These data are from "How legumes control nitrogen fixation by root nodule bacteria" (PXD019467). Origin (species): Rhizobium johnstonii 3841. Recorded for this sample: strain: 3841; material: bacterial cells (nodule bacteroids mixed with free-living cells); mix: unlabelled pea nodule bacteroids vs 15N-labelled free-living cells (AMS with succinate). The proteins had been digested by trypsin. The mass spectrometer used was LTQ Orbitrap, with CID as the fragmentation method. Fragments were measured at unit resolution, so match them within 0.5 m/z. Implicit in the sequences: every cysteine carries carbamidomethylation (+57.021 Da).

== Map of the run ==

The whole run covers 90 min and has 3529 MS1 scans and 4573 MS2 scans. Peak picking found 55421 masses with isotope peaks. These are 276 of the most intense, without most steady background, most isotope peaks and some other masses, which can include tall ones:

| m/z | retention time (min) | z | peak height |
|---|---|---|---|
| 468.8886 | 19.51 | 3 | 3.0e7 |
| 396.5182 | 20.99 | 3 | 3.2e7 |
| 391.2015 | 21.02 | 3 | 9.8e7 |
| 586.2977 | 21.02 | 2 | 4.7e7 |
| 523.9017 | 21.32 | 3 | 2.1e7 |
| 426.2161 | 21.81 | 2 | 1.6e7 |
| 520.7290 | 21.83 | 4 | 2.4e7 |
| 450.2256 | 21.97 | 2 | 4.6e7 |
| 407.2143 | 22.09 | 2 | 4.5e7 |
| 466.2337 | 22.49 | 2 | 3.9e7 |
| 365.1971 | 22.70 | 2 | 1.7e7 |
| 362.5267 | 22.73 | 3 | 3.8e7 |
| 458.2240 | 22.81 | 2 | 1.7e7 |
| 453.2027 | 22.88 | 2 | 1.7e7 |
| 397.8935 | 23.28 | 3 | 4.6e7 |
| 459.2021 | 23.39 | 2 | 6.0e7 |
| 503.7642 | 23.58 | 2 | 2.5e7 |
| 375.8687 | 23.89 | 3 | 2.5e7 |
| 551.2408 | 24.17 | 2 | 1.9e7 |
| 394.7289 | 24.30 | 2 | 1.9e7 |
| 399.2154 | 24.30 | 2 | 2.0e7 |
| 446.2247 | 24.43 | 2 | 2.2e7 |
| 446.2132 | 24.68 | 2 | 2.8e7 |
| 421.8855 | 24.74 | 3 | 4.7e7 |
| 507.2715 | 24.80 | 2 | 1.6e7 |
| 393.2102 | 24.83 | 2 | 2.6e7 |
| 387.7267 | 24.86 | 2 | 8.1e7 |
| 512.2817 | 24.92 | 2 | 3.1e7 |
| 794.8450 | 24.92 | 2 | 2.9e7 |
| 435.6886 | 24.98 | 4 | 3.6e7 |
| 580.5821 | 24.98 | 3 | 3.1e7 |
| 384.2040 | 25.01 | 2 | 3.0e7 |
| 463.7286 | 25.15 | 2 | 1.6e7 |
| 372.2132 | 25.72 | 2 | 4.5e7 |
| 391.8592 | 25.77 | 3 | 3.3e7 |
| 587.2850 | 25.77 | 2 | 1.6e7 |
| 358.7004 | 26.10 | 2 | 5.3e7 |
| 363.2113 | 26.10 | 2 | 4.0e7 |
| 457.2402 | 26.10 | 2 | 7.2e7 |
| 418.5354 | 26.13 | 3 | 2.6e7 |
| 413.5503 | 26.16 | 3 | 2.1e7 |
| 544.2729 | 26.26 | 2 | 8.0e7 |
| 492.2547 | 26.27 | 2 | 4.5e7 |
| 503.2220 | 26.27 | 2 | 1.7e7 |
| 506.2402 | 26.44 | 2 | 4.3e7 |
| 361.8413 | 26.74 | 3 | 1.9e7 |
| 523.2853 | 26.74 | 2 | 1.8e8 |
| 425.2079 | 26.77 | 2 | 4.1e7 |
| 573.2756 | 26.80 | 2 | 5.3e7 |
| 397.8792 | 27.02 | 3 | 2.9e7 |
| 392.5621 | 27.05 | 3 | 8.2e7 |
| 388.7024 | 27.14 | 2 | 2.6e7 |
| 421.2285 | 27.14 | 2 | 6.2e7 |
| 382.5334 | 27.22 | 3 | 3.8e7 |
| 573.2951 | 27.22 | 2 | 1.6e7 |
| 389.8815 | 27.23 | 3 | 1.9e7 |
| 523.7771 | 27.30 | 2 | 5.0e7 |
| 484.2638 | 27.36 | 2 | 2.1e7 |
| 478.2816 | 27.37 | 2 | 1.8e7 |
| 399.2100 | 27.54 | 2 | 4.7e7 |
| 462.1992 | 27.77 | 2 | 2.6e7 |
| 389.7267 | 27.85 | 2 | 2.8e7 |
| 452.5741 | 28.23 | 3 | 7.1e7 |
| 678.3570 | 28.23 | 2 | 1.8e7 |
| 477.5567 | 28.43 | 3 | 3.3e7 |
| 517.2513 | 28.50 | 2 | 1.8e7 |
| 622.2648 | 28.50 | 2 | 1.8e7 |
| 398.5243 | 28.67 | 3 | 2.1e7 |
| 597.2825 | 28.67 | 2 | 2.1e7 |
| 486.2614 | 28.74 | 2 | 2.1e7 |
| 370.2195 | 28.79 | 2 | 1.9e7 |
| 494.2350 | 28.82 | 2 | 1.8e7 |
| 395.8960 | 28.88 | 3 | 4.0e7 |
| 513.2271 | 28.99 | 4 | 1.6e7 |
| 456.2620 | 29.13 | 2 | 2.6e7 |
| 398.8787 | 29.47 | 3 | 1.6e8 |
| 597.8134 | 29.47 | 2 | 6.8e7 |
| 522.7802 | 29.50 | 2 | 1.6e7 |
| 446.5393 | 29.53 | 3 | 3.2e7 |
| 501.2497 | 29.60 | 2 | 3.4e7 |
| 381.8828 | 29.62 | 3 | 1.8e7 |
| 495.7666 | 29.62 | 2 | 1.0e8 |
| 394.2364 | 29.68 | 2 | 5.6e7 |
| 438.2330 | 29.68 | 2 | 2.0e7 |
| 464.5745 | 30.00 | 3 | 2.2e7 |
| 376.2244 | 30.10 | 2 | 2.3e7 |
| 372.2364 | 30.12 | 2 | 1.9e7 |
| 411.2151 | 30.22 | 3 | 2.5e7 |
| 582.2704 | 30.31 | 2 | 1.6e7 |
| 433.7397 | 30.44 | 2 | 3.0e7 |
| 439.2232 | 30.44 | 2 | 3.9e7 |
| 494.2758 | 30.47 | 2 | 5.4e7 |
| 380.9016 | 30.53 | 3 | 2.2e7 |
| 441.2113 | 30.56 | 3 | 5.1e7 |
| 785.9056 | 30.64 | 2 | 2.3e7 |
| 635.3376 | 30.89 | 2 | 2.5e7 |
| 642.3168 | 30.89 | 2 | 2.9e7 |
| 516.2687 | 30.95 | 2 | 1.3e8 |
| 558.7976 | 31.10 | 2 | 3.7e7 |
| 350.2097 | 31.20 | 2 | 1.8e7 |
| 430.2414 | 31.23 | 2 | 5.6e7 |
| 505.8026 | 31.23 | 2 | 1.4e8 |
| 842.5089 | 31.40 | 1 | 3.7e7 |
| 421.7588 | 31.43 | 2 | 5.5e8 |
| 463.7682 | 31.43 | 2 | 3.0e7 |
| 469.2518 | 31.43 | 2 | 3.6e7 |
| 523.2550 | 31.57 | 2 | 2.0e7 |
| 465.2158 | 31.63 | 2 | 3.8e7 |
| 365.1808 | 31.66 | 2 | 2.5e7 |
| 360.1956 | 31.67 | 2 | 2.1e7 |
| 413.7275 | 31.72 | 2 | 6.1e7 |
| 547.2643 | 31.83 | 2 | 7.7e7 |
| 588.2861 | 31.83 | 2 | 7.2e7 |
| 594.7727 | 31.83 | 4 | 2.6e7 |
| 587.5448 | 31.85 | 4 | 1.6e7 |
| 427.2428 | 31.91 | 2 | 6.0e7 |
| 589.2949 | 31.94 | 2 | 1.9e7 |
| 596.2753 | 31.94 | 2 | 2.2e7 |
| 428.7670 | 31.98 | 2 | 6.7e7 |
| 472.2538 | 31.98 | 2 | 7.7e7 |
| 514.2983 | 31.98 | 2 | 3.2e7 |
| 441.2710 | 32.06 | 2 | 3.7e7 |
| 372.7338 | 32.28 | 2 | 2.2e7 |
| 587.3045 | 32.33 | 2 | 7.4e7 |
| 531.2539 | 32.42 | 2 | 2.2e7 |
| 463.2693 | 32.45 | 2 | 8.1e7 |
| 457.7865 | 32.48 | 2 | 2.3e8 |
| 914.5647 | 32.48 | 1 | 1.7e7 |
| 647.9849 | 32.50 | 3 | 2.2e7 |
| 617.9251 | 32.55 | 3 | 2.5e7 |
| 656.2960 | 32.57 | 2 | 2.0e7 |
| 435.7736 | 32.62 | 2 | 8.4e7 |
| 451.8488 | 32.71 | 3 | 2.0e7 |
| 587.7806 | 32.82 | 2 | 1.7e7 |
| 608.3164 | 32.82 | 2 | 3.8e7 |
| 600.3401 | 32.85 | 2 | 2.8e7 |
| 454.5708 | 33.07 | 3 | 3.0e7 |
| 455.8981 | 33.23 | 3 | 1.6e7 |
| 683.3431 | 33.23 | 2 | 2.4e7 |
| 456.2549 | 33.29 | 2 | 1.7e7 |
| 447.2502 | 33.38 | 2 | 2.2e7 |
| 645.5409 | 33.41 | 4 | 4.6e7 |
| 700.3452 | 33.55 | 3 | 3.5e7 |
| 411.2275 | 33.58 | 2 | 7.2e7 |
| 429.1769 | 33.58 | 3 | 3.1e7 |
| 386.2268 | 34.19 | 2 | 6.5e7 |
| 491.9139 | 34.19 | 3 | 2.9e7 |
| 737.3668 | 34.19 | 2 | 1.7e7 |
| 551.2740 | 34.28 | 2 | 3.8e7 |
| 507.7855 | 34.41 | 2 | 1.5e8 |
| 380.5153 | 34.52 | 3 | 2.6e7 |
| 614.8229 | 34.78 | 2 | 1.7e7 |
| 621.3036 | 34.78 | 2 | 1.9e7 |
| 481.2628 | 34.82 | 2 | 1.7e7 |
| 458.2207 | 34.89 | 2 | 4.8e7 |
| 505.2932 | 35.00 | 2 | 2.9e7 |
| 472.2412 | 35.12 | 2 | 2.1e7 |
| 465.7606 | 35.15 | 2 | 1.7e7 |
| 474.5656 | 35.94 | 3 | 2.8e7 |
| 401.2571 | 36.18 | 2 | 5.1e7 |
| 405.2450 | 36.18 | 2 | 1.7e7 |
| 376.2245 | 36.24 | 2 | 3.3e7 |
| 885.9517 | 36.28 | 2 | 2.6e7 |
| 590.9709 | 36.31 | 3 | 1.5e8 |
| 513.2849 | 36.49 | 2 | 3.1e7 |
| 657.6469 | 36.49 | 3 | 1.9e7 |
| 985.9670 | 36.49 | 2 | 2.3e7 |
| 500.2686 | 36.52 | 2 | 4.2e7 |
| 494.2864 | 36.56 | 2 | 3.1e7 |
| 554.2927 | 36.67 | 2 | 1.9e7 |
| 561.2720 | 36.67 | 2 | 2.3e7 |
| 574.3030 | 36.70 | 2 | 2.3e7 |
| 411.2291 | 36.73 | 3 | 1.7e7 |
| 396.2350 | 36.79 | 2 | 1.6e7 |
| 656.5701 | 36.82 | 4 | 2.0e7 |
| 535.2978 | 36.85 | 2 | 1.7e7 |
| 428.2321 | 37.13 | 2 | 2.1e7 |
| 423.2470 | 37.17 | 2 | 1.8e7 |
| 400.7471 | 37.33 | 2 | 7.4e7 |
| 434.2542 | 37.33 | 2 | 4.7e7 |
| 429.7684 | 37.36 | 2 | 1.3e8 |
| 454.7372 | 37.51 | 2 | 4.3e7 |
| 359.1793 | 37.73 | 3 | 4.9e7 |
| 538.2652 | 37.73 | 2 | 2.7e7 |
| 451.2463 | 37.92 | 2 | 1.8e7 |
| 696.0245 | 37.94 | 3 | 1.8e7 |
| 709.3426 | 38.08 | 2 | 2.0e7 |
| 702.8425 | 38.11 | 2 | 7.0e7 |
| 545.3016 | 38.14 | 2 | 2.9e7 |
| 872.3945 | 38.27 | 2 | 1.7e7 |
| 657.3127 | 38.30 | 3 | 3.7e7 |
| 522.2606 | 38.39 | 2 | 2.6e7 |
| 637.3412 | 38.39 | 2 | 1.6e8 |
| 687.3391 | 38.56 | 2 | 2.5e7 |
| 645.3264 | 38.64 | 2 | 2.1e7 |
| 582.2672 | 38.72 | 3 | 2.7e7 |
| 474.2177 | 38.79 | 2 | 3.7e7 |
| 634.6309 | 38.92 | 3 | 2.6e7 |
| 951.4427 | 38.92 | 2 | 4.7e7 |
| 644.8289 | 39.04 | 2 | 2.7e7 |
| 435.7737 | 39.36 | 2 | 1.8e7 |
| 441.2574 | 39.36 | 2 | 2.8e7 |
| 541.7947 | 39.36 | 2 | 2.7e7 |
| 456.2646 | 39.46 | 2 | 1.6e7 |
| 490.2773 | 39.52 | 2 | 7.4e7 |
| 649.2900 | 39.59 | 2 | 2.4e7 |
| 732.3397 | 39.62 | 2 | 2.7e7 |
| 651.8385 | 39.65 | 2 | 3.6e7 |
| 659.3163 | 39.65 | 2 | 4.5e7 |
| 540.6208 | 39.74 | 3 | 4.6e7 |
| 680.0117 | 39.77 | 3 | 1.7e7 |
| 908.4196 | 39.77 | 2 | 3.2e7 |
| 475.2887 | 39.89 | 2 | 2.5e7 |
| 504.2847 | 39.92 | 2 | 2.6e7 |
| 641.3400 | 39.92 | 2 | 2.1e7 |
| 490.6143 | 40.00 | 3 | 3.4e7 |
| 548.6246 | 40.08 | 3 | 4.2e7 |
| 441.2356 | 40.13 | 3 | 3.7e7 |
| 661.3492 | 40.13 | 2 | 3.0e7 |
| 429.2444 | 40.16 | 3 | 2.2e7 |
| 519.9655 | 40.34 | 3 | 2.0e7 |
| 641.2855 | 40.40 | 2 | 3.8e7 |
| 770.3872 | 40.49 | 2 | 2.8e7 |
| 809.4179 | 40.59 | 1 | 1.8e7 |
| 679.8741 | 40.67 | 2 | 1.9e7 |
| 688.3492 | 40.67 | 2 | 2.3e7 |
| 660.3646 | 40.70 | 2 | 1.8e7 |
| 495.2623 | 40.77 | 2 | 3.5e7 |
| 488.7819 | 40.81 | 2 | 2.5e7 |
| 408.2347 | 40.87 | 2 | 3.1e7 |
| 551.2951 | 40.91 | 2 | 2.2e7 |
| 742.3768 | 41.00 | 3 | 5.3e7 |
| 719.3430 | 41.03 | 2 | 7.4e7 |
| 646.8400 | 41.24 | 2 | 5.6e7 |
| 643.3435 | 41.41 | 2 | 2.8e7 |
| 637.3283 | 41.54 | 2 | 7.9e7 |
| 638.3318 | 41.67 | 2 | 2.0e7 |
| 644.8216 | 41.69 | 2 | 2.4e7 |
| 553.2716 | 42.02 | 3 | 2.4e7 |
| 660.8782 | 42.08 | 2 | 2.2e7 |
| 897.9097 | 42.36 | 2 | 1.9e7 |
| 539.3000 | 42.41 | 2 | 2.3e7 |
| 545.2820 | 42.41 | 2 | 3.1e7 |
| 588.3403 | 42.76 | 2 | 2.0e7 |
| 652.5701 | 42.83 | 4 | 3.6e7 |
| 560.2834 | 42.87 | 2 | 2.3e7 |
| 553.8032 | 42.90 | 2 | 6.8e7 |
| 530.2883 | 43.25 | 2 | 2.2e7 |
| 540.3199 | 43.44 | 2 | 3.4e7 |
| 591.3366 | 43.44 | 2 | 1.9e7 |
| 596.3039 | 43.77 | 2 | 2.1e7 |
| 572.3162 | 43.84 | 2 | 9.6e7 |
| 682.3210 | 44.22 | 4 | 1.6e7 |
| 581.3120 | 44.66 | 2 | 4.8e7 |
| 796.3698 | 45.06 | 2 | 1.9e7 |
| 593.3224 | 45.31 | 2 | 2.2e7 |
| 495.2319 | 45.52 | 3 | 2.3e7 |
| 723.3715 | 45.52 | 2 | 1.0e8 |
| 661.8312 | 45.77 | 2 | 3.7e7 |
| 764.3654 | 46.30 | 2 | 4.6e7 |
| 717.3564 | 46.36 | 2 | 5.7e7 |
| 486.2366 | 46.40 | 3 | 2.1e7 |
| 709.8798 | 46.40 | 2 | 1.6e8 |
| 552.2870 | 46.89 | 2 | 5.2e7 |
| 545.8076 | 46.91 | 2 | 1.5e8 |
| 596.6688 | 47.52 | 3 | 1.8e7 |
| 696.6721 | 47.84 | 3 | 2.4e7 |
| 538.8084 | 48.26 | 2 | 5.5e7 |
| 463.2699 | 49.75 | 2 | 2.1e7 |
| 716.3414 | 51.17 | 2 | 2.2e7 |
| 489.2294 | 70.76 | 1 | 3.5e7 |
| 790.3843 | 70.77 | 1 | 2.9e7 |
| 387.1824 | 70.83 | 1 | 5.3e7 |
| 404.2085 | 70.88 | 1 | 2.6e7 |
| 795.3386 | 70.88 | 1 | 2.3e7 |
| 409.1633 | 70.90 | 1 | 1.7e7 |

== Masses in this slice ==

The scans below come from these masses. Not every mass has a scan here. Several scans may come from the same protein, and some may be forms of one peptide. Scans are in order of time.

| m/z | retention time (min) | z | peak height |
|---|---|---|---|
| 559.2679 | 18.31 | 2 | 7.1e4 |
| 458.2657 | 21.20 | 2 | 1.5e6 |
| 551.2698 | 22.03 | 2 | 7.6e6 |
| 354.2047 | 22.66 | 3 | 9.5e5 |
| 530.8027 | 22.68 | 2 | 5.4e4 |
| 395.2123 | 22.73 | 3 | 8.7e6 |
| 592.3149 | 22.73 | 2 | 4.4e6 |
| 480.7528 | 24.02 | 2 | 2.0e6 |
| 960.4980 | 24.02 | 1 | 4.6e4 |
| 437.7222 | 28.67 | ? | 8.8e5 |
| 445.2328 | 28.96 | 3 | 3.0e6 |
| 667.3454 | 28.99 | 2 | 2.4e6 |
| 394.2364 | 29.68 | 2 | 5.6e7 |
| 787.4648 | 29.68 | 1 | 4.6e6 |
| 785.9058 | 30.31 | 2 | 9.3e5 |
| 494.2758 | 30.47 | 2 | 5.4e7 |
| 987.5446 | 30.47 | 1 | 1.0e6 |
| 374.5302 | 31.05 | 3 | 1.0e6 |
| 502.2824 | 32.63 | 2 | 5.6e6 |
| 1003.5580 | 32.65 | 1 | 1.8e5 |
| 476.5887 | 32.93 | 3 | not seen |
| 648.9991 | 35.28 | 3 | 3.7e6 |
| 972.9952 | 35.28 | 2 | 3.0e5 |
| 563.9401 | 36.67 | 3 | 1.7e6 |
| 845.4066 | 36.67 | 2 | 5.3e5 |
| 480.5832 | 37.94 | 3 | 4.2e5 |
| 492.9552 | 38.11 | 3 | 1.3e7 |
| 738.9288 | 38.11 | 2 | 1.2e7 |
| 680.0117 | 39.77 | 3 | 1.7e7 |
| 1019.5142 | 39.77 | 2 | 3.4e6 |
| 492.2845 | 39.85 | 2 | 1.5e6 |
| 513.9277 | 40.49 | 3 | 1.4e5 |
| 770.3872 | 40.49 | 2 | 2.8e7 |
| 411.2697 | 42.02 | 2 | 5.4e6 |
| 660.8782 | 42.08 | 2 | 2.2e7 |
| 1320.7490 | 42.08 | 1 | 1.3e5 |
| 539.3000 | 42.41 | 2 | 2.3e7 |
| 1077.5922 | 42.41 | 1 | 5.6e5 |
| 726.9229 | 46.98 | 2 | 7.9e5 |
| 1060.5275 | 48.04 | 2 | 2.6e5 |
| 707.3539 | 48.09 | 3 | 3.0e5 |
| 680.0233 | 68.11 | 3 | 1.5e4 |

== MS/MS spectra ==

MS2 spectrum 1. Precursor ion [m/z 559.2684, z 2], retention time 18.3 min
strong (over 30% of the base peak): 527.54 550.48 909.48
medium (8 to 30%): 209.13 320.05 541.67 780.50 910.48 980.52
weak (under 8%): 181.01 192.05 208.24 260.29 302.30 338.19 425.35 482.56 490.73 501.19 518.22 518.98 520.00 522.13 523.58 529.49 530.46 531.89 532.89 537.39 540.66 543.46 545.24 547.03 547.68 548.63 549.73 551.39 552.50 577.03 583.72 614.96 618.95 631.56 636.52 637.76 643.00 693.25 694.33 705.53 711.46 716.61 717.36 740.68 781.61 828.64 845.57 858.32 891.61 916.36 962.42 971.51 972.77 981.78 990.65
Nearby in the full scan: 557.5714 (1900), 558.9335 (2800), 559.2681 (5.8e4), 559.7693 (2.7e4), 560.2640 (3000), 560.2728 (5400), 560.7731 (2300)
Marked peaks: 260.29 y2; 636.52 y5; 780.50 y7; 909.48 y8; 980.52 y9; 209.13 b2; 338.19 b3; 711.46 b7; 858.32 b8; 971.51 b9; 518.22 y4-NH3; 962.42 y9-H2O; 320.05 b3-H2O; 693.25 b7-H2O; 550.48 parent-H2O++; 781.61 y7 isotope; 910.48 y8 isotope
Top hit: HAESGTQM(ox)LK, near certain, 99%
Protein: FixA electron transfer protein (fixA, Q1M7V4)

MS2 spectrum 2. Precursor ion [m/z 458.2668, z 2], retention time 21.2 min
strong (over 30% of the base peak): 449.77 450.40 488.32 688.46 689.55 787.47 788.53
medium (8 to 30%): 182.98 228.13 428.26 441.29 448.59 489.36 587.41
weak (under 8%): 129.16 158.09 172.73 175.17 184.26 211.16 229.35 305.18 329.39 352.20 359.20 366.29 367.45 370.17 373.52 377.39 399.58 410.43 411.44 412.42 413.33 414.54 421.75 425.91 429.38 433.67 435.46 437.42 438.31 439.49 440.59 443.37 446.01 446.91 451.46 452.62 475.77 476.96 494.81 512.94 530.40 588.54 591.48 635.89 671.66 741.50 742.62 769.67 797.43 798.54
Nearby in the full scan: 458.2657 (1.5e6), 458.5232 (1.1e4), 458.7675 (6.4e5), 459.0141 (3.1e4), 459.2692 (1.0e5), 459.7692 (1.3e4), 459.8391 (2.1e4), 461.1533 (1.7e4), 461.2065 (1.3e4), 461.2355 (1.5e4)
Marked peaks: 175.17 y1; 488.32 y4; 587.41 y5; 688.46 y6; 787.47 y7; 228.13 b2; 329.39 b3; 428.26 b4; 741.50 b7; 211.16 b2-NH3; 410.43 b4-H2O; 489.36 y4 isotope
Top hit: KVTVPSER, near certain, 99%
Protein: Fructokinase (frk, Q1MM08)

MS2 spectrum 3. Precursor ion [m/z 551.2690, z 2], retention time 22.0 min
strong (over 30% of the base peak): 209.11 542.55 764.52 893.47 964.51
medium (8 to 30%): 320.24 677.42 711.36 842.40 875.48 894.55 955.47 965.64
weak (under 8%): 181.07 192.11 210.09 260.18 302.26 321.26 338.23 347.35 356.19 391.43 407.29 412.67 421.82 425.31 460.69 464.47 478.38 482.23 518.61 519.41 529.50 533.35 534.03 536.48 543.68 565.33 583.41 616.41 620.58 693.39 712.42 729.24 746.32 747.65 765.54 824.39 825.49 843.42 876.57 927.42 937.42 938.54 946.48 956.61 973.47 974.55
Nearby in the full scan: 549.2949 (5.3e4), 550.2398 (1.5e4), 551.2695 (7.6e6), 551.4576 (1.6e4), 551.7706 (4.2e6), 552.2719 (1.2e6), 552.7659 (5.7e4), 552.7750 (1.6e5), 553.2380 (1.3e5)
Against scan 1, this peptide measures about 16.00 Da lighter. Shared peaks include that scan's b2, b3, b7 and y2. Moved by the same mass: scan 1's b8 to 842.40, b9 to 955.47, y7 to 764.52, y8 to 893.47, y9 to 964.51.
Marked peaks: 260.18 y2; 391.43 y3; 519.41 y4; 677.42 y6; 764.52 y7; 893.47 y8; 964.51 y9; 209.11 b2; 338.23 b3; 425.31 b4; 482.23 b5; 711.36 b7; 842.40 b8; 955.47 b9; 875.48 y8-H2O; 192.11 b2-NH3; 320.24 b3-H2O; 407.29 b4-H2O; 824.39 b8-H2O; 937.42 b9-H2O; 181.07 a2; 542.55 parent-H2O++; 712.42 b7 isotope; 765.54 y7 isotope; 825.49 b8-H2O isotope; 843.42 b8 isotope; 876.57 y8-H2O isotope; 894.55 y8 isotope; 956.61 b9 isotope; 965.64 y9 isotope
Top hit: HAESGTQMLK, near certain, 99%
Protein: FixA electron transfer protein (fixA, Q1M7V4)

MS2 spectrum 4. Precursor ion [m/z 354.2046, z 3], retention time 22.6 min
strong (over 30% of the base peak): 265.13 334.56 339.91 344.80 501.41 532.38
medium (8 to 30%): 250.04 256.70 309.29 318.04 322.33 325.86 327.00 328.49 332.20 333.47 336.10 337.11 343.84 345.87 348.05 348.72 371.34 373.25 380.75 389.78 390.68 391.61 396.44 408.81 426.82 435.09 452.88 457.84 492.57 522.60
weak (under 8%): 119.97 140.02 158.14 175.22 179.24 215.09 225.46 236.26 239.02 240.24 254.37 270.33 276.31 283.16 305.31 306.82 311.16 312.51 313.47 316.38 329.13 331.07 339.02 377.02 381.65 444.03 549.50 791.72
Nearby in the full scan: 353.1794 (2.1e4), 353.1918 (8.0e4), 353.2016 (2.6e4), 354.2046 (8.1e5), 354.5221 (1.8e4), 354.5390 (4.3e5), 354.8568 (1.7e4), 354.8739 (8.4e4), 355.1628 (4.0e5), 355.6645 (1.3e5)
Marked peaks: 175.22 y1; 276.31 y2; 373.25 y3; 265.13 y4++; 396.44 y6++; 452.88 y7++; 270.33 b2; 532.38 b4; 344.80 b5++; 158.14 y1-NH3; 119.97 imm. F
Top hit: RIFDRPTR, near certain, 99%
Protein: Arginase (arcA, Q1MB14)

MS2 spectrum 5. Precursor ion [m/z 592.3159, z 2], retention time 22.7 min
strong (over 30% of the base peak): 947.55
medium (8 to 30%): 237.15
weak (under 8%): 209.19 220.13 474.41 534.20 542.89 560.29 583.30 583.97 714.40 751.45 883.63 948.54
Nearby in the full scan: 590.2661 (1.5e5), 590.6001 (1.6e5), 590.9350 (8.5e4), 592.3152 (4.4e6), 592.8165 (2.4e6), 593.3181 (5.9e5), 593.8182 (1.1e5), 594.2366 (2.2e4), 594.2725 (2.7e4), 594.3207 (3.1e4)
Marked peaks: 751.45 y6; 947.55 y8; 474.41 y8++; 542.89 y9++; 237.15 b2; 534.20 b5; 220.13 b2-NH3; 209.19 a2; 583.30 parent-H2O++; 948.54 y8 isotope
Top hit: VHPVTNTIM(ox)R, very likely, 90%
Protein: FixA electron transfer protein (fixA, Q1M7V4)

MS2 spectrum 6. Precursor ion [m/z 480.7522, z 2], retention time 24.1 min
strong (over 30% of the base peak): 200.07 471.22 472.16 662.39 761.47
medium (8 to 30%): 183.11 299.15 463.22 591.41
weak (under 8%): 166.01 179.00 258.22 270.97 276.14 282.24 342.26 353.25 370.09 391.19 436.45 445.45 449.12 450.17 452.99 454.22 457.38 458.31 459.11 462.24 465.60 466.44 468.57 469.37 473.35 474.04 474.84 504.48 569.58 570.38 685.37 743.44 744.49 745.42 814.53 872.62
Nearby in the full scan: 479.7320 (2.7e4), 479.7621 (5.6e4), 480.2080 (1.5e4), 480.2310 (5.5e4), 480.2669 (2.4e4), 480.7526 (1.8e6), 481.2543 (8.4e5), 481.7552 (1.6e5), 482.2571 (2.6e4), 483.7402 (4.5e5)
Marked peaks: 276.14 y2; 391.19 y3; 504.48 y4; 591.41 y5; 662.39 y6; 761.47 y7; 445.45 y8++; 200.07 b2; 299.15 b3; 370.09 b4; 457.38 b5; 570.38 b6; 685.37 b7; 258.22 y2-H2O; 743.44 y7-H2O; 183.11 b2-NH3; 472.16 parent-H2O++
Top hit: AQVASLDEK, near certain, 99%
Protein: Fructokinase (frk, Q1MM08)

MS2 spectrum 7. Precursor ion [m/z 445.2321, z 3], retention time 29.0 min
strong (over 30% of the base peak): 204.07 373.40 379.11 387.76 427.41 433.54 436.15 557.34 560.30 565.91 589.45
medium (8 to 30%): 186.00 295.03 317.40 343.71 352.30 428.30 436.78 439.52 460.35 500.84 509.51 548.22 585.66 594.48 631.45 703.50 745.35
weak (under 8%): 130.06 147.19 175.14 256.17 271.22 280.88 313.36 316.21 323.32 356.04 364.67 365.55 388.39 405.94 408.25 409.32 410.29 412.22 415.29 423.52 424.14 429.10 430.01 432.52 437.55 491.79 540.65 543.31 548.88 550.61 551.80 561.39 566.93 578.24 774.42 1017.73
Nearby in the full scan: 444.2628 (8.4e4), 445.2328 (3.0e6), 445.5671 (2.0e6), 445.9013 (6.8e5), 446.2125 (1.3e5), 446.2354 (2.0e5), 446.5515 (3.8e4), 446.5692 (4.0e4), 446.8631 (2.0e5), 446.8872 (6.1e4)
Marked peaks: 147.19 y1; 204.07 y2; 317.40 y3; 560.30 y5; 280.88 y5++; 631.45 y6; 316.21 y6++; 745.35 y7; 373.40 y7++; 256.17 b2; 313.36 b3; 460.35 b4; 703.50 b6; 352.30 b6++; 774.42 b7; 387.76 b7++; 1017.73 b9; 509.51 b9++; 565.91 b10++; 594.48 b11++; 427.41 y4-H2O; 585.66 b11-H2O++; 589.45 b5 or y11++; 439.52 parent-H2O+++; 561.39 y5 isotope
Top hit: RVGFENADQIGK, near certain, 99%
Protein: ATP synthase gamma chain (atpG, Q1MAZ1)

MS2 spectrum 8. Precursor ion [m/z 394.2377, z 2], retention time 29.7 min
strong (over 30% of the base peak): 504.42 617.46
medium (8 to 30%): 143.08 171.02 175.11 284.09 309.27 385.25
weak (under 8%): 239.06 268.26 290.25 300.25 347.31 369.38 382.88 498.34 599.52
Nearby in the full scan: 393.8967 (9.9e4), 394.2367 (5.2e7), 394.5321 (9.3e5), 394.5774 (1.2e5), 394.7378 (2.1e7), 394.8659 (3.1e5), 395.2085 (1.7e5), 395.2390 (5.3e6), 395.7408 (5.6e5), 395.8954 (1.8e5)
Marked peaks: 175.11 y1; 290.25 y2; 504.42 y4; 617.46 y5; 309.27 y5++; 171.02 b2; 284.09 b3; 498.34 b5; 599.52 y5-H2O; 143.08 a2; 369.38 a4; 385.25 parent-H2O++
Top hit: AVLLTDR, very likely, 95%
Protein: FixA electron transfer protein (fixA, Q1M7V4)

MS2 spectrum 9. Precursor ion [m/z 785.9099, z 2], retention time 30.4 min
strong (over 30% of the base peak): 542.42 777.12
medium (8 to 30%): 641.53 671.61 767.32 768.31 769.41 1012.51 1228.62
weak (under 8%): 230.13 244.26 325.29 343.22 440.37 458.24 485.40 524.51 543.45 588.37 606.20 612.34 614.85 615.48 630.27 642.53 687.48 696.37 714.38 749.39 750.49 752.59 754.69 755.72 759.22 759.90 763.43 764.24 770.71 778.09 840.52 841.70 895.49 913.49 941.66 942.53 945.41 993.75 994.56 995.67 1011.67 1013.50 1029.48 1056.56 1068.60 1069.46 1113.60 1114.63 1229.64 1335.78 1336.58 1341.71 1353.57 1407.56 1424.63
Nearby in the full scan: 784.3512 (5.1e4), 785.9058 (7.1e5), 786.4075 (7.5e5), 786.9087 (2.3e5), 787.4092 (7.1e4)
Marked peaks: 485.40 y5; 542.42 y6; 641.53 y7; 840.52 y9; 941.66 y10; 1056.56 y11; 1113.60 y12; 1228.62 y13; 614.85 y13++; 1341.71 y14; 671.61 y14++; 1029.48 b10; 1353.57 b14; 440.37 b4-H2O; 714.38 b7-NH3; 1012.51 b10-NH3; 1336.58 b14-NH3; 777.12 parent-H2O++; 543.45 y6 isotope; 642.53 y7 isotope; 841.70 y9 isotope; 942.53 y10 isotope; 1013.50 b10-NH3 isotope; 1114.63 y12 isotope; 1229.64 y13 isotope
Top hit: QTIDGDTAQVGPGIAK, near certain, 99%
Protein: FixA electron transfer protein (fixA, Q1M7V4)

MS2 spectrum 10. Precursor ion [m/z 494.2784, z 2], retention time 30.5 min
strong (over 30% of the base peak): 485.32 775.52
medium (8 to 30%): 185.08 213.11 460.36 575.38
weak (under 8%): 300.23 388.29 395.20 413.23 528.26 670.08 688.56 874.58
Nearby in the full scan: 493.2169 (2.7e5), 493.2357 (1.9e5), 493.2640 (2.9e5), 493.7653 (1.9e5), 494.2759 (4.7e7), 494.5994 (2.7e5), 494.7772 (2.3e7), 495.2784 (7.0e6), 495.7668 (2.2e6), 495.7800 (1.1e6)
Marked peaks: 460.36 y4; 575.38 y5; 688.56 y6; 775.52 y7; 874.58 y8; 213.11 b2; 300.23 b3; 413.23 b4; 528.26 b5; 395.20 b4-H2O; 185.08 a2; 485.32 parent-H2O++
Top hit: IVSIDPTSR, near certain, 99%
Protein: FixA electron transfer protein (fixA, Q1M7V4)

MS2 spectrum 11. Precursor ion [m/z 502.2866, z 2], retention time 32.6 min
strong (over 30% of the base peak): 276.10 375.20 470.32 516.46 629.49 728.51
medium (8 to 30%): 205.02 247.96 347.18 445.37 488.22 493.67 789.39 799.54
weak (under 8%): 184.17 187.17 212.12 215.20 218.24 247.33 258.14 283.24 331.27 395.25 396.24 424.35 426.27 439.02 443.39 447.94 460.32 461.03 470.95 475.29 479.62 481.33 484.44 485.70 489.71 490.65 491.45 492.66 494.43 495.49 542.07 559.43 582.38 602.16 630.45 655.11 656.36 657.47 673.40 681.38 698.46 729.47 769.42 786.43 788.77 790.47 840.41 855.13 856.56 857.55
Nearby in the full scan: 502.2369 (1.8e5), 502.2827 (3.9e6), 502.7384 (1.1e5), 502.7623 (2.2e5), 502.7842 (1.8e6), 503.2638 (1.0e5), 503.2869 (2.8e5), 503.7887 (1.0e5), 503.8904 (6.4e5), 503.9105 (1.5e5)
Marked peaks: 218.24 y2; 331.27 y3; 445.37 y4; 516.46 y5; 629.49 y6; 728.51 y7; 799.54 y8; 856.56 y9; 205.02 b2; 276.10 b3; 375.20 b4; 488.22 b5; 559.43 b6; 786.43 b8; 857.55 b9; 187.17 b2-H2O; 470.32 b5-H2O; 769.42 b8-NH3; 840.41 b9-NH3; 247.96 a3; 347.18 a4; 460.32 a5; 630.45 y6 isotope; 729.47 y7 isotope
Top hit: M(ox)GAVLANIAK, near certain, 99%
Protein: ATP synthase gamma chain (atpG, Q1MAZ1)

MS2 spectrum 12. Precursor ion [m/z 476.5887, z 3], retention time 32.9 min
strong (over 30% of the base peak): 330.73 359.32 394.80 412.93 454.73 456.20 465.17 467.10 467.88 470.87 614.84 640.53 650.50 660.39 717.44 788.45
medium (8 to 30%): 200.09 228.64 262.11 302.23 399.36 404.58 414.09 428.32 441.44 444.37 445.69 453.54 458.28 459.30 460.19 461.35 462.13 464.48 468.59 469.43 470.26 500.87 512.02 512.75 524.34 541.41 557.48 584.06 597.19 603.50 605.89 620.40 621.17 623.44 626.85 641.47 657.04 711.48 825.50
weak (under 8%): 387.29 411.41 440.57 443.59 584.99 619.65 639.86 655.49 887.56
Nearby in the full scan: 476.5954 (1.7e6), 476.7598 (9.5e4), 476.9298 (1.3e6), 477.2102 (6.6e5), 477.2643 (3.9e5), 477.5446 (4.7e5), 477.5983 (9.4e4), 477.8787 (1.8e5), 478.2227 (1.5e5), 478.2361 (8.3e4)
Marked peaks: 262.11 y2; 399.36 y3; 456.20 y4; 603.50 y5; 302.23 y5++; 660.39 y6; 330.73 y6++; 717.44 y7; 359.32 y7++; 788.45 y8; 394.80 y8++; 887.56 y9; 444.37 y9++; 500.87 y10++; 557.48 y11++; 614.84 y12++; 650.50 y13++; 428.32 b4; 541.41 b5; 640.53 b6; 711.48 b7; 825.50 b9; 584.06 b12++; 411.41 b4-NH3; 524.34 b5-NH3; 623.44 b6-NH3; 200.09 b2 or y3++; 470.87 parent-H2O+++; 641.47 b6 isotope
Top hit: KADLLVAGGFGHSR, very likely, 90%
Protein: Universal stress response protein (RL1872, Q1MI44)

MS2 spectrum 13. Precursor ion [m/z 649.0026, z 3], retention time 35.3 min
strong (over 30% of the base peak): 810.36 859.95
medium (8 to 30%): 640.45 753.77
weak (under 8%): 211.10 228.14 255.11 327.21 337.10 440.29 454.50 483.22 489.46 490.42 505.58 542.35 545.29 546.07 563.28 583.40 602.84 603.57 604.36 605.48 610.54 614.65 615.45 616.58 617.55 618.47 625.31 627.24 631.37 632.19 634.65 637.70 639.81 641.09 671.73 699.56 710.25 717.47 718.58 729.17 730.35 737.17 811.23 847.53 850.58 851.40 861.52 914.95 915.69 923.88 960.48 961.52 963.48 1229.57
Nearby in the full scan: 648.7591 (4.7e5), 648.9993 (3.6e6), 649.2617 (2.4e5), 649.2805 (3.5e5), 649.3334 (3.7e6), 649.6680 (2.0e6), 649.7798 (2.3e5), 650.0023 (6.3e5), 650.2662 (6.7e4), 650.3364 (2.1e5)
Marked peaks: 604.36 y5; 753.77 y13++; 810.36 y14++; 228.14 b2; 327.21 b3; 640.45 b6; 211.10 b2-NH3; 605.48 y5 isotope
Top hit: VQVISITDDKEIDEANR, near certain, 99%
Protein: Universal stress response protein (RL1872, Q1MI44)

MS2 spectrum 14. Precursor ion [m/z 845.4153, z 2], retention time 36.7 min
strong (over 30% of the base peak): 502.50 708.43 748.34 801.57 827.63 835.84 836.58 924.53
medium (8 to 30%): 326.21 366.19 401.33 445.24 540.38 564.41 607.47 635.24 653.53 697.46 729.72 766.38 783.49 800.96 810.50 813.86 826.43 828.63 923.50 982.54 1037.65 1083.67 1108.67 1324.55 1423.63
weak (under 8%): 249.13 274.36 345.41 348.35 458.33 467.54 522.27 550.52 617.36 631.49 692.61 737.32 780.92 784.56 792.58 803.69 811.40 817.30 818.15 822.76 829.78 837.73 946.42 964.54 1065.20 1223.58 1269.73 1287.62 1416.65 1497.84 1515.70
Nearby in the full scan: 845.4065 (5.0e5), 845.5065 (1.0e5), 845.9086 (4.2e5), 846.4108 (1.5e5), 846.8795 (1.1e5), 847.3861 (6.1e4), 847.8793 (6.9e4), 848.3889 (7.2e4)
Marked peaks: 274.36 y2; 550.52 y4; 607.47 y5; 708.43 y6; 924.53 y8; 1037.65 y9; 1108.67 y10; 1223.58 y11; 1324.55 y12; 1423.63 y13; 780.92 y14++; 366.19 b3; 467.54 b4; 653.53 b6; 766.38 b7; 982.54 b9; 1083.67 b10; 1287.62 b12; 1416.65 b13; 1515.70 b14; 249.13 b2-H2O; 348.35 b3-H2O; 564.41 b5-H2O; 635.24 b6-H2O; 748.34 b7-H2O; 964.54 b9-H2O; 1269.73 b12-H2O; 1497.84 b14-H2O; 836.58 parent-H2O++
Top hit: EHVTDAISETGFEVR, near certain, 99%
Protein: Universal stress response protein (RL1872, Q1MI44)

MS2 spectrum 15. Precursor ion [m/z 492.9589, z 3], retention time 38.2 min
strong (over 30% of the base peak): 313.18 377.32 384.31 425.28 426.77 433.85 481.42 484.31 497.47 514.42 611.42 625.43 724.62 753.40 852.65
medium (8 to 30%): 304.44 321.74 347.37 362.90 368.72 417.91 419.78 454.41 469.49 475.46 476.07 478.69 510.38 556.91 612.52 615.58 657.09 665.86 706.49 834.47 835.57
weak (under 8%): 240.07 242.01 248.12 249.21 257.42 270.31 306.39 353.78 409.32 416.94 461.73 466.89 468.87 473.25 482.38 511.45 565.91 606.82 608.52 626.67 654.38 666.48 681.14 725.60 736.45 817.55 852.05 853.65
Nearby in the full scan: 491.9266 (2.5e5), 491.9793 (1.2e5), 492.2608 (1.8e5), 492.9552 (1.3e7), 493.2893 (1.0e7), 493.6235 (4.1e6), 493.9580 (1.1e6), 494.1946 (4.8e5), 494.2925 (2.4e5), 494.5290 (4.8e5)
Marked peaks: 347.37 y3; 510.38 y4; 611.42 y5; 306.39 y5++; 724.62 y6; 362.90 y6++; 852.65 y7; 426.77 y7++; 270.31 b2; 384.31 b3; 497.47 b4; 249.21 b4++; 625.43 b5; 313.18 b5++; 753.40 b6; 377.32 b6++; 433.85 b7++; 484.31 b8++; 565.91 b9++; 615.58 b10++; 665.86 b11++; 706.49 y6-H2O; 417.91 y7-H2O++; 608.52 b5-NH3; 736.45 b6-NH3; 475.46 b8-H2O++; 556.91 b9-H2O++; 657.09 b11-H2O++; 511.45 y4 isotope; 612.52 y5 isotope; 725.60 y6 isotope; 853.65 y7 isotope
Top hit: RLNLQQLTYVTK, near certain, 99%
Protein: FixA electron transfer protein (fixA, Q1M7V4)

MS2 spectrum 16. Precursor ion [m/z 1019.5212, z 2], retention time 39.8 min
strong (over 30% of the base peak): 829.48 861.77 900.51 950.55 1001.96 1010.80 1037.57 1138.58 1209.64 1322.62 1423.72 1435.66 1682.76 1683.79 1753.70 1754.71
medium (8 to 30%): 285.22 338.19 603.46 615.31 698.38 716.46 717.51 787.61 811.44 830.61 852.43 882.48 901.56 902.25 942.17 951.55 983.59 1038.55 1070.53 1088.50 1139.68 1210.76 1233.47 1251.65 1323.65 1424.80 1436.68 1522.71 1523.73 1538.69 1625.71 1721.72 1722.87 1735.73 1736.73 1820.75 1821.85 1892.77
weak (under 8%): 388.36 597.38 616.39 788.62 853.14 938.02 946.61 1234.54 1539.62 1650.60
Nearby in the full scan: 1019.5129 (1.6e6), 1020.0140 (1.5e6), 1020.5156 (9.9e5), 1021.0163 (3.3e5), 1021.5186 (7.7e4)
Marked peaks: 388.36 y4; 603.46 y6; 787.61 y8; 950.55 y9; 1037.57 y10; 1138.58 y11; 1209.64 y12; 1423.72 y14; 1538.69 y15; 1625.71 y16; 1682.76 y17; 1753.70 y18; 285.22 b2; 615.31 b6; 829.48 b8; 900.51 b9; 1088.50 b11; 1251.65 b12; 1435.66 b14; 1522.71 b15; 1650.60 b16; 1721.72 b17; 861.77 b17++; 1820.75 b18; 946.61 b19++; 942.17 y19-H2O++; 338.19 b3-H2O; 597.38 b6-H2O; 811.44 b8-H2O; 882.48 b9-H2O; 983.59 b10-H2O; 1070.53 b11-H2O; 1233.47 b12-H2O; 698.38 b7-H2O or y7-H2O; 716.46 y7 or b7; 1322.62 y13 or b13; 1010.80 parent-H2O++; 616.39 b6 isotope; 788.62 y8 isotope; 830.61 b8 isotope; 901.56 b9 isotope; 951.55 y9 isotope; 1038.55 y10 isotope; 1139.68 y11 isotope; 1210.76 y12 isotope; 1234.54 b12-H2O isotope; 1424.80 y14 isotope; 1436.68 b14 isotope; 1523.73 b15 isotope; 1539.62 y15 isotope; 1683.79 y17 isotope; 1722.87 b17 isotope; 1754.71 y18 isotope; 1821.85 b18 isotope
Top hit: HFAGSDTLATSYALSQAVAK, near certain, 99%
Protein: FixA electron transfer protein (fixA, Q1M7V4)

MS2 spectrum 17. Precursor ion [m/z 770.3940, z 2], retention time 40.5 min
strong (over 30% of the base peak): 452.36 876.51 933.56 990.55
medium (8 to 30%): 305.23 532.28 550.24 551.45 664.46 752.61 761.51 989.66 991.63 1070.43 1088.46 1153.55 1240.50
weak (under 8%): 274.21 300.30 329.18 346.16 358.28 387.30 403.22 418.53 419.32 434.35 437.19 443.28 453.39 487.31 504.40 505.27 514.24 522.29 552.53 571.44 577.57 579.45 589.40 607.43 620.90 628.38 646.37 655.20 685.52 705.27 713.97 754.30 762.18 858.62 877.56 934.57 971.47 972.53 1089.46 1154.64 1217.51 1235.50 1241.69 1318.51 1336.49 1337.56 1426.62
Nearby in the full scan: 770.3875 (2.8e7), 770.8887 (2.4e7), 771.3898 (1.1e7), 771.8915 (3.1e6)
Marked peaks: 305.23 y3; 452.36 y4; 551.45 y5; 664.46 y6; 876.51 y8; 933.56 y9; 990.55 y10; 1153.55 y11; 577.57 y11++; 1240.50 y12; 620.90 y12++; 685.52 y13++; 713.97 y14++; 300.30 b3; 387.30 b4; 550.24 b5; 607.43 b6; 989.66 b10; 1088.46 b11; 1235.50 b12; 1336.49 b13; 434.35 y4-H2O; 532.28 b5-H2O; 589.40 b6-H2O; 971.47 b10-H2O; 1070.43 b11-H2O; 1217.51 b12-H2O; 522.29 a5; 579.45 a6; 453.39 y4 isotope; 552.53 y5 isotope; 877.56 y8 isotope; 934.57 y9 isotope; 991.63 y10 isotope; 1089.46 b11 isotope; 1154.64 y11 isotope; 1241.69 y12 isotope; 1337.56 b13 isotope
Top hit: IGESYGGPDIVFTGK, near certain, 99%
Protein: FixA electron transfer protein (fixA, Q1M7V4)

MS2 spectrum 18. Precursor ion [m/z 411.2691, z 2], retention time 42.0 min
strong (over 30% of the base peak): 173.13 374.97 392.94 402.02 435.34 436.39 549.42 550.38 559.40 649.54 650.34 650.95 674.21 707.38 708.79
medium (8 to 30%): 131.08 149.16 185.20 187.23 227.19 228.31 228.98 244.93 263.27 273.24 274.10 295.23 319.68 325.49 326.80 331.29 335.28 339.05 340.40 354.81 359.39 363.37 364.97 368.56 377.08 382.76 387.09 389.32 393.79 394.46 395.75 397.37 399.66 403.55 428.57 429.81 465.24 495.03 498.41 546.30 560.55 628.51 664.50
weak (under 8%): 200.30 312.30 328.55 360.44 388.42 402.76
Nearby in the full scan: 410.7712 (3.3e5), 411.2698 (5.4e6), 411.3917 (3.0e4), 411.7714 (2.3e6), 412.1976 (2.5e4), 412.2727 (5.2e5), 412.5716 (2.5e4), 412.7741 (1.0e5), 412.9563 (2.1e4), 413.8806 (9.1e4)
Marked peaks: none
Top hit: unidentified

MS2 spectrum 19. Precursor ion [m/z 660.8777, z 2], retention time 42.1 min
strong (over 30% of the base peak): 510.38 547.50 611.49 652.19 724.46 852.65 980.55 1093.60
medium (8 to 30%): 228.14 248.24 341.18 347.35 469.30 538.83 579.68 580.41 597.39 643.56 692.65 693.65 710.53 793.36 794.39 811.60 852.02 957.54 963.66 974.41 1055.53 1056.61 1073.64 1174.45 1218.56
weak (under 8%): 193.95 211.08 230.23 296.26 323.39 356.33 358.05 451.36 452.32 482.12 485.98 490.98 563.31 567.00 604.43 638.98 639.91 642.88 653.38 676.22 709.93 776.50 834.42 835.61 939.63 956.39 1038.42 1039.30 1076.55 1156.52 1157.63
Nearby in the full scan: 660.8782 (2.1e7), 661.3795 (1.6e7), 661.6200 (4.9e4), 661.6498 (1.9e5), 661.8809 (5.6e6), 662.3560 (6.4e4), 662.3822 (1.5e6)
Relative to scan 15, this peptide measures about 156.11 Da lighter. Recurring here: that scan's y3, y4, y5, y6 and y7. Moved by the same mass: that scan's b3 to 228.14 (b2 here), b4 to 341.18 (b3 here), b5 to 469.30 (b4 here), b6 to 597.39 (b5 here).
Marked peaks: 248.24 y2; 347.35 y3; 510.38 y4; 611.49 y5; 724.46 y6; 852.65 y7; 980.55 y8; 490.98 y8++; 1093.60 y9; 547.50 y9++; 604.43 y10++; 228.14 b2; 341.18 b3; 469.30 b4; 597.39 b5; 710.53 b6; 811.60 b7; 974.41 b8; 1073.64 b9; 1174.45 b10; 230.23 y2-H2O; 834.42 y7-H2O; 835.61 y7-NH3; 963.66 y8-NH3; 1076.55 y9-NH3; 211.08 b2-NH3; 323.39 b3-H2O; 451.36 b4-H2O; 452.32 b4-NH3; 580.41 b5-NH3; 793.36 b7-H2O; 794.39 b7-NH3; 957.54 b8-NH3; 1055.53 b9-H2O; 1056.61 b9-NH3; 1157.63 b10-NH3; 652.19 parent-H2O++
Top hit: LNLQQLTYVTK, near certain, 99%
Protein: FixA electron transfer protein (fixA, Q1M7V4)

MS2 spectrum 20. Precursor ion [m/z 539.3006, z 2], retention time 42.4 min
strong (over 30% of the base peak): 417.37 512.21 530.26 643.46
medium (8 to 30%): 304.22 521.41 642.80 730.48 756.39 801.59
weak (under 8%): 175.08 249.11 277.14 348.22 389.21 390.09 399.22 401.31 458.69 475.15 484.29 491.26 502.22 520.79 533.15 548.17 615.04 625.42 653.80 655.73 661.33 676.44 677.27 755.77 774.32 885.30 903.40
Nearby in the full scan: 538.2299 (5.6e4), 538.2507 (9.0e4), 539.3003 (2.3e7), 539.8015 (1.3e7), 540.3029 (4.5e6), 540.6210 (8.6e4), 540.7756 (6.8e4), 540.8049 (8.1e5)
Marked peaks: 175.08 y1; 304.22 y2; 417.37 y3; 643.46 y5; 730.48 y6; 801.59 y7; 401.31 y7++; 277.14 b2; 661.33 b6; 903.40 b8; 399.22 y3-H2O; 756.39 b7-H2O; 885.30 b8-H2O
Top hit: EFASLIIER, near certain, 99%
Protein: ATP synthase gamma chain (atpG, Q1MAZ1)

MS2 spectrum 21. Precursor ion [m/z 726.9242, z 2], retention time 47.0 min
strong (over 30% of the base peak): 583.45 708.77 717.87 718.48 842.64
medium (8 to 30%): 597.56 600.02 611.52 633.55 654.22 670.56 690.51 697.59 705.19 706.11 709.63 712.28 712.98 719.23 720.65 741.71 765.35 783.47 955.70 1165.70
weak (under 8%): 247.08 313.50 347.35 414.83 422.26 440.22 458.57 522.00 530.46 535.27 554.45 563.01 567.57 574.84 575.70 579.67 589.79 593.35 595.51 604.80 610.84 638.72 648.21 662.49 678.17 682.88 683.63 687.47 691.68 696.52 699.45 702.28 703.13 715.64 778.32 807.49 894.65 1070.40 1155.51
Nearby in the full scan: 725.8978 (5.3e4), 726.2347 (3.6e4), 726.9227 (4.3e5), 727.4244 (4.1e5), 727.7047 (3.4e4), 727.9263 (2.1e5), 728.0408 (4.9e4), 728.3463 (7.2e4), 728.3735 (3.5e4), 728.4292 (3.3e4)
Marked peaks: 347.35 y3; 670.56 y6; 741.71 y7; 842.64 y8; 955.70 y9; 1165.70 y11; 648.21 y12++; 611.52 b6; 712.28 b7; 783.47 b8; 593.35 b6-H2O; 765.35 b8-H2O; 583.45 y11++ or a6; 717.87 parent-H2O++
Top hit: ASEPLLTAPLLTAR, near certain, 99%
Protein: ATP-binding component of ABC transporter (RL0491, Q1MM18)

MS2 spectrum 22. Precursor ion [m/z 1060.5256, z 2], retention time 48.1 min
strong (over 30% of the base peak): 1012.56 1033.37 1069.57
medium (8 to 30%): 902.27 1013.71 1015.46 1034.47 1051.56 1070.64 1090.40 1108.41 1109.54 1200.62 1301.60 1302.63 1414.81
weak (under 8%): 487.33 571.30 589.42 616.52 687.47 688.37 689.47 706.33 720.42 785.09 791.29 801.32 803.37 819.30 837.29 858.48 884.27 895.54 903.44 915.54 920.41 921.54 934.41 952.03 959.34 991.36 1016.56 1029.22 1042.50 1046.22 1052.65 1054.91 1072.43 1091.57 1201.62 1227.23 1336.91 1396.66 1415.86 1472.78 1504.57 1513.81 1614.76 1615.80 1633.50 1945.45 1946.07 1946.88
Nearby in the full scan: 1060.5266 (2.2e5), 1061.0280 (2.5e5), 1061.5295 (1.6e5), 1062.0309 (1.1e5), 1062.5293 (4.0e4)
Marked peaks: 487.33 y4; 687.47 y6; 915.54 y8; 1012.56 y9; 1069.57 y10; 1200.62 y11; 1301.60 y12; 1414.81 y13; 1513.81 y14; 1614.76 y15; 706.33 b7; 819.30 b8; 920.41 b9; 1108.41 b11; 1946.07 b19; 589.42 b6-H2O; 688.37 b7-H2O; 902.27 b9-H2O; 1033.37 b10-H2O; 1090.40 b11-H2O; 689.47 b7-H2O isotope; 903.44 b9-H2O isotope; 921.54 b9 isotope; 1013.71 y9 isotope; 1034.47 b10-H2O isotope; 1070.64 y10 isotope; 1091.57 b11-H2O isotope; 1109.54 b11 isotope; 1201.62 y11 isotope; 1415.86 y13 isotope; 1946.88 b19 isotope
Top hit: YGGEVTVLTMGPPMAEQALR, near certain, 99%
Protein: FixA electron transfer protein (fixA, Q1M7V4)

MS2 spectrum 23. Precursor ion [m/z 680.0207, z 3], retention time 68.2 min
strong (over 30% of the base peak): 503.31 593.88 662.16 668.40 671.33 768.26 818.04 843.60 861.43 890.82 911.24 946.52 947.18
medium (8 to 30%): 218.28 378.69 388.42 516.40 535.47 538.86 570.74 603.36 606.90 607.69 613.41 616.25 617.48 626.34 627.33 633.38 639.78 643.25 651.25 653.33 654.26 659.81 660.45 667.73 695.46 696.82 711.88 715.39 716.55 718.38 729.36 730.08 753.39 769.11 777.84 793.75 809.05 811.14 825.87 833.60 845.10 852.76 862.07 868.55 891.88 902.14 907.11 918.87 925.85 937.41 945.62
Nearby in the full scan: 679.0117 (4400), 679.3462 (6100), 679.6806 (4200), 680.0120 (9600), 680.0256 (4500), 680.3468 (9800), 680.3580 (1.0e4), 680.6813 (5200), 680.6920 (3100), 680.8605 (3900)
Same neutral mass as scan 16, at another charge, but 28 min later. Shared peaks include scan 16's b17++, b19++, y4 and y6.
Marked peaks: 218.28 y2; 388.42 y4; 516.40 y5; 603.36 y6; 626.34 b12++; 718.38 b14++; 825.87 b16++; 861.43 b17++; 911.24 b18++; 946.52 b19++; 662.16 y13++ or b13++
Top hit: HFAGSDTLATSYALSQAVAK, very likely, 90%
Protein: FixA electron transfer protein (fixA, Q1M7V4)

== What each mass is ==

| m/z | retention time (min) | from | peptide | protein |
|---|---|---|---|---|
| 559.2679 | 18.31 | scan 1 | HAESGTQM(ox)LK | fixA |
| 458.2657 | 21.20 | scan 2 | KVTVPSER | frk |
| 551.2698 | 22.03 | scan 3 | HAESGTQMLK | fixA |
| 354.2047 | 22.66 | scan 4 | RIFDRPTR | arcA |
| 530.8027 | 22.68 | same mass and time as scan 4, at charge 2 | RIFDRPTR | arcA |
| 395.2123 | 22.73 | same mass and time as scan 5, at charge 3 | VHPVTNTIM(ox)R | fixA |
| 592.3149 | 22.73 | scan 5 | VHPVTNTIM(ox)R | fixA |
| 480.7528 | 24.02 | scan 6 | AQVASLDEK | frk |
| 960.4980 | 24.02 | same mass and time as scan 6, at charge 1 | AQVASLDEK | frk |
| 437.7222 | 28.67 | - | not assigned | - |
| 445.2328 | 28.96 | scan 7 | RVGFENADQIGK | atpG |
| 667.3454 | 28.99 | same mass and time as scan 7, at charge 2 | RVGFENADQIGK | atpG |
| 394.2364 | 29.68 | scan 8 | AVLLTDR | fixA |
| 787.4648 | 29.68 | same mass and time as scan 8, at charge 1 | AVLLTDR | fixA |
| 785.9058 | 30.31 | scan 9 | QTIDGDTAQVGPGIAK | fixA |
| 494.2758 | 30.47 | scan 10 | IVSIDPTSR | fixA |
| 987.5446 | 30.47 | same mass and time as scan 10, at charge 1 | IVSIDPTSR | fixA |
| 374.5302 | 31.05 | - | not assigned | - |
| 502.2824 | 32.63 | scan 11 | M(ox)GAVLANIAK | atpG |
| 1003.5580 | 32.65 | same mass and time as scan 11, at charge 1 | M(ox)GAVLANIAK | atpG |
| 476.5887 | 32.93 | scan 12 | KADLLVAGGFGHSR | Universal stress response protein (Q1MI44) |
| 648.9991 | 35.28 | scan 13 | VQVISITDDKEIDEANR | Universal stress response protein (Q1MI44) |
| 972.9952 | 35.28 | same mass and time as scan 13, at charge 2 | VQVISITDDKEIDEANR | Universal stress response protein (Q1MI44) |
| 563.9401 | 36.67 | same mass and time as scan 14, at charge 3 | EHVTDAISETGFEVR | Universal stress response protein (Q1MI44) |
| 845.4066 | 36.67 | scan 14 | EHVTDAISETGFEVR | Universal stress response protein (Q1MI44) |
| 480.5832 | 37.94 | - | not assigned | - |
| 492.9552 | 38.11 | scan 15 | RLNLQQLTYVTK | fixA |
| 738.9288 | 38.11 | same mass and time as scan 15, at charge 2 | RLNLQQLTYVTK | fixA |
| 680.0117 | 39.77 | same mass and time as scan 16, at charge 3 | HFAGSDTLATSYALSQAVAK | fixA |
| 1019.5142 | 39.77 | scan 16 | HFAGSDTLATSYALSQAVAK | fixA |
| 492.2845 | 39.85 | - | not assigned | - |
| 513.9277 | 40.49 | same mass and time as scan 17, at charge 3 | IGESYGGPDIVFTGK | fixA |
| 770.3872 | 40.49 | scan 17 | IGESYGGPDIVFTGK | fixA |
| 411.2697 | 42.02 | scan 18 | not assigned | - |
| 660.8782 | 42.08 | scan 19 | LNLQQLTYVTK | fixA |
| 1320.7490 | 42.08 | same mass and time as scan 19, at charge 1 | LNLQQLTYVTK | fixA |
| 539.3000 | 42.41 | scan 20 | EFASLIIER | atpG |
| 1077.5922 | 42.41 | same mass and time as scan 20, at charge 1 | EFASLIIER | atpG |
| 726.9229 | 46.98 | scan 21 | ASEPLLTAPLLTAR | ATP-binding component of ABC transporter (Q1MM18) |
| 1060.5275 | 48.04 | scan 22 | YGGEVTVLTMGPPMAEQALR | fixA |
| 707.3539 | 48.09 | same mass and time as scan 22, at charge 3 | YGGEVTVLTMGPPMAEQALR | fixA |
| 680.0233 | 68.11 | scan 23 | HFAGSDTLATSYALSQAVAK | fixA |

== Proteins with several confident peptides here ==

- Scans 1, 3, 5, 8, 9, 10, 15, 16, 17, 19, 22 and 23: 10 peptides of FixA electron transfer protein (fixA, Q1M7V4). These scans cover residues 18-27, 52-71, 81-159 and 166-175 of its 283 residues.
- Scans 2 and 6: 2 peptides of Fructokinase (frk, Q1MM08). These scans cover residues 231-238 and 268-276 of its 308 residues.
- Scans 7, 11 and 20: 3 peptides of ATP synthase gamma chain (atpG, Q1MAZ1). These scans cover residues 49-58, 132-140 and 148-159 of its 294 residues.
- Scans 12, 13 and 14: 3 peptides of Universal stress response protein (RL1872, Q1MI44). These scans cover residues 77-91, 181-197 and 235-248 of its 273 residues.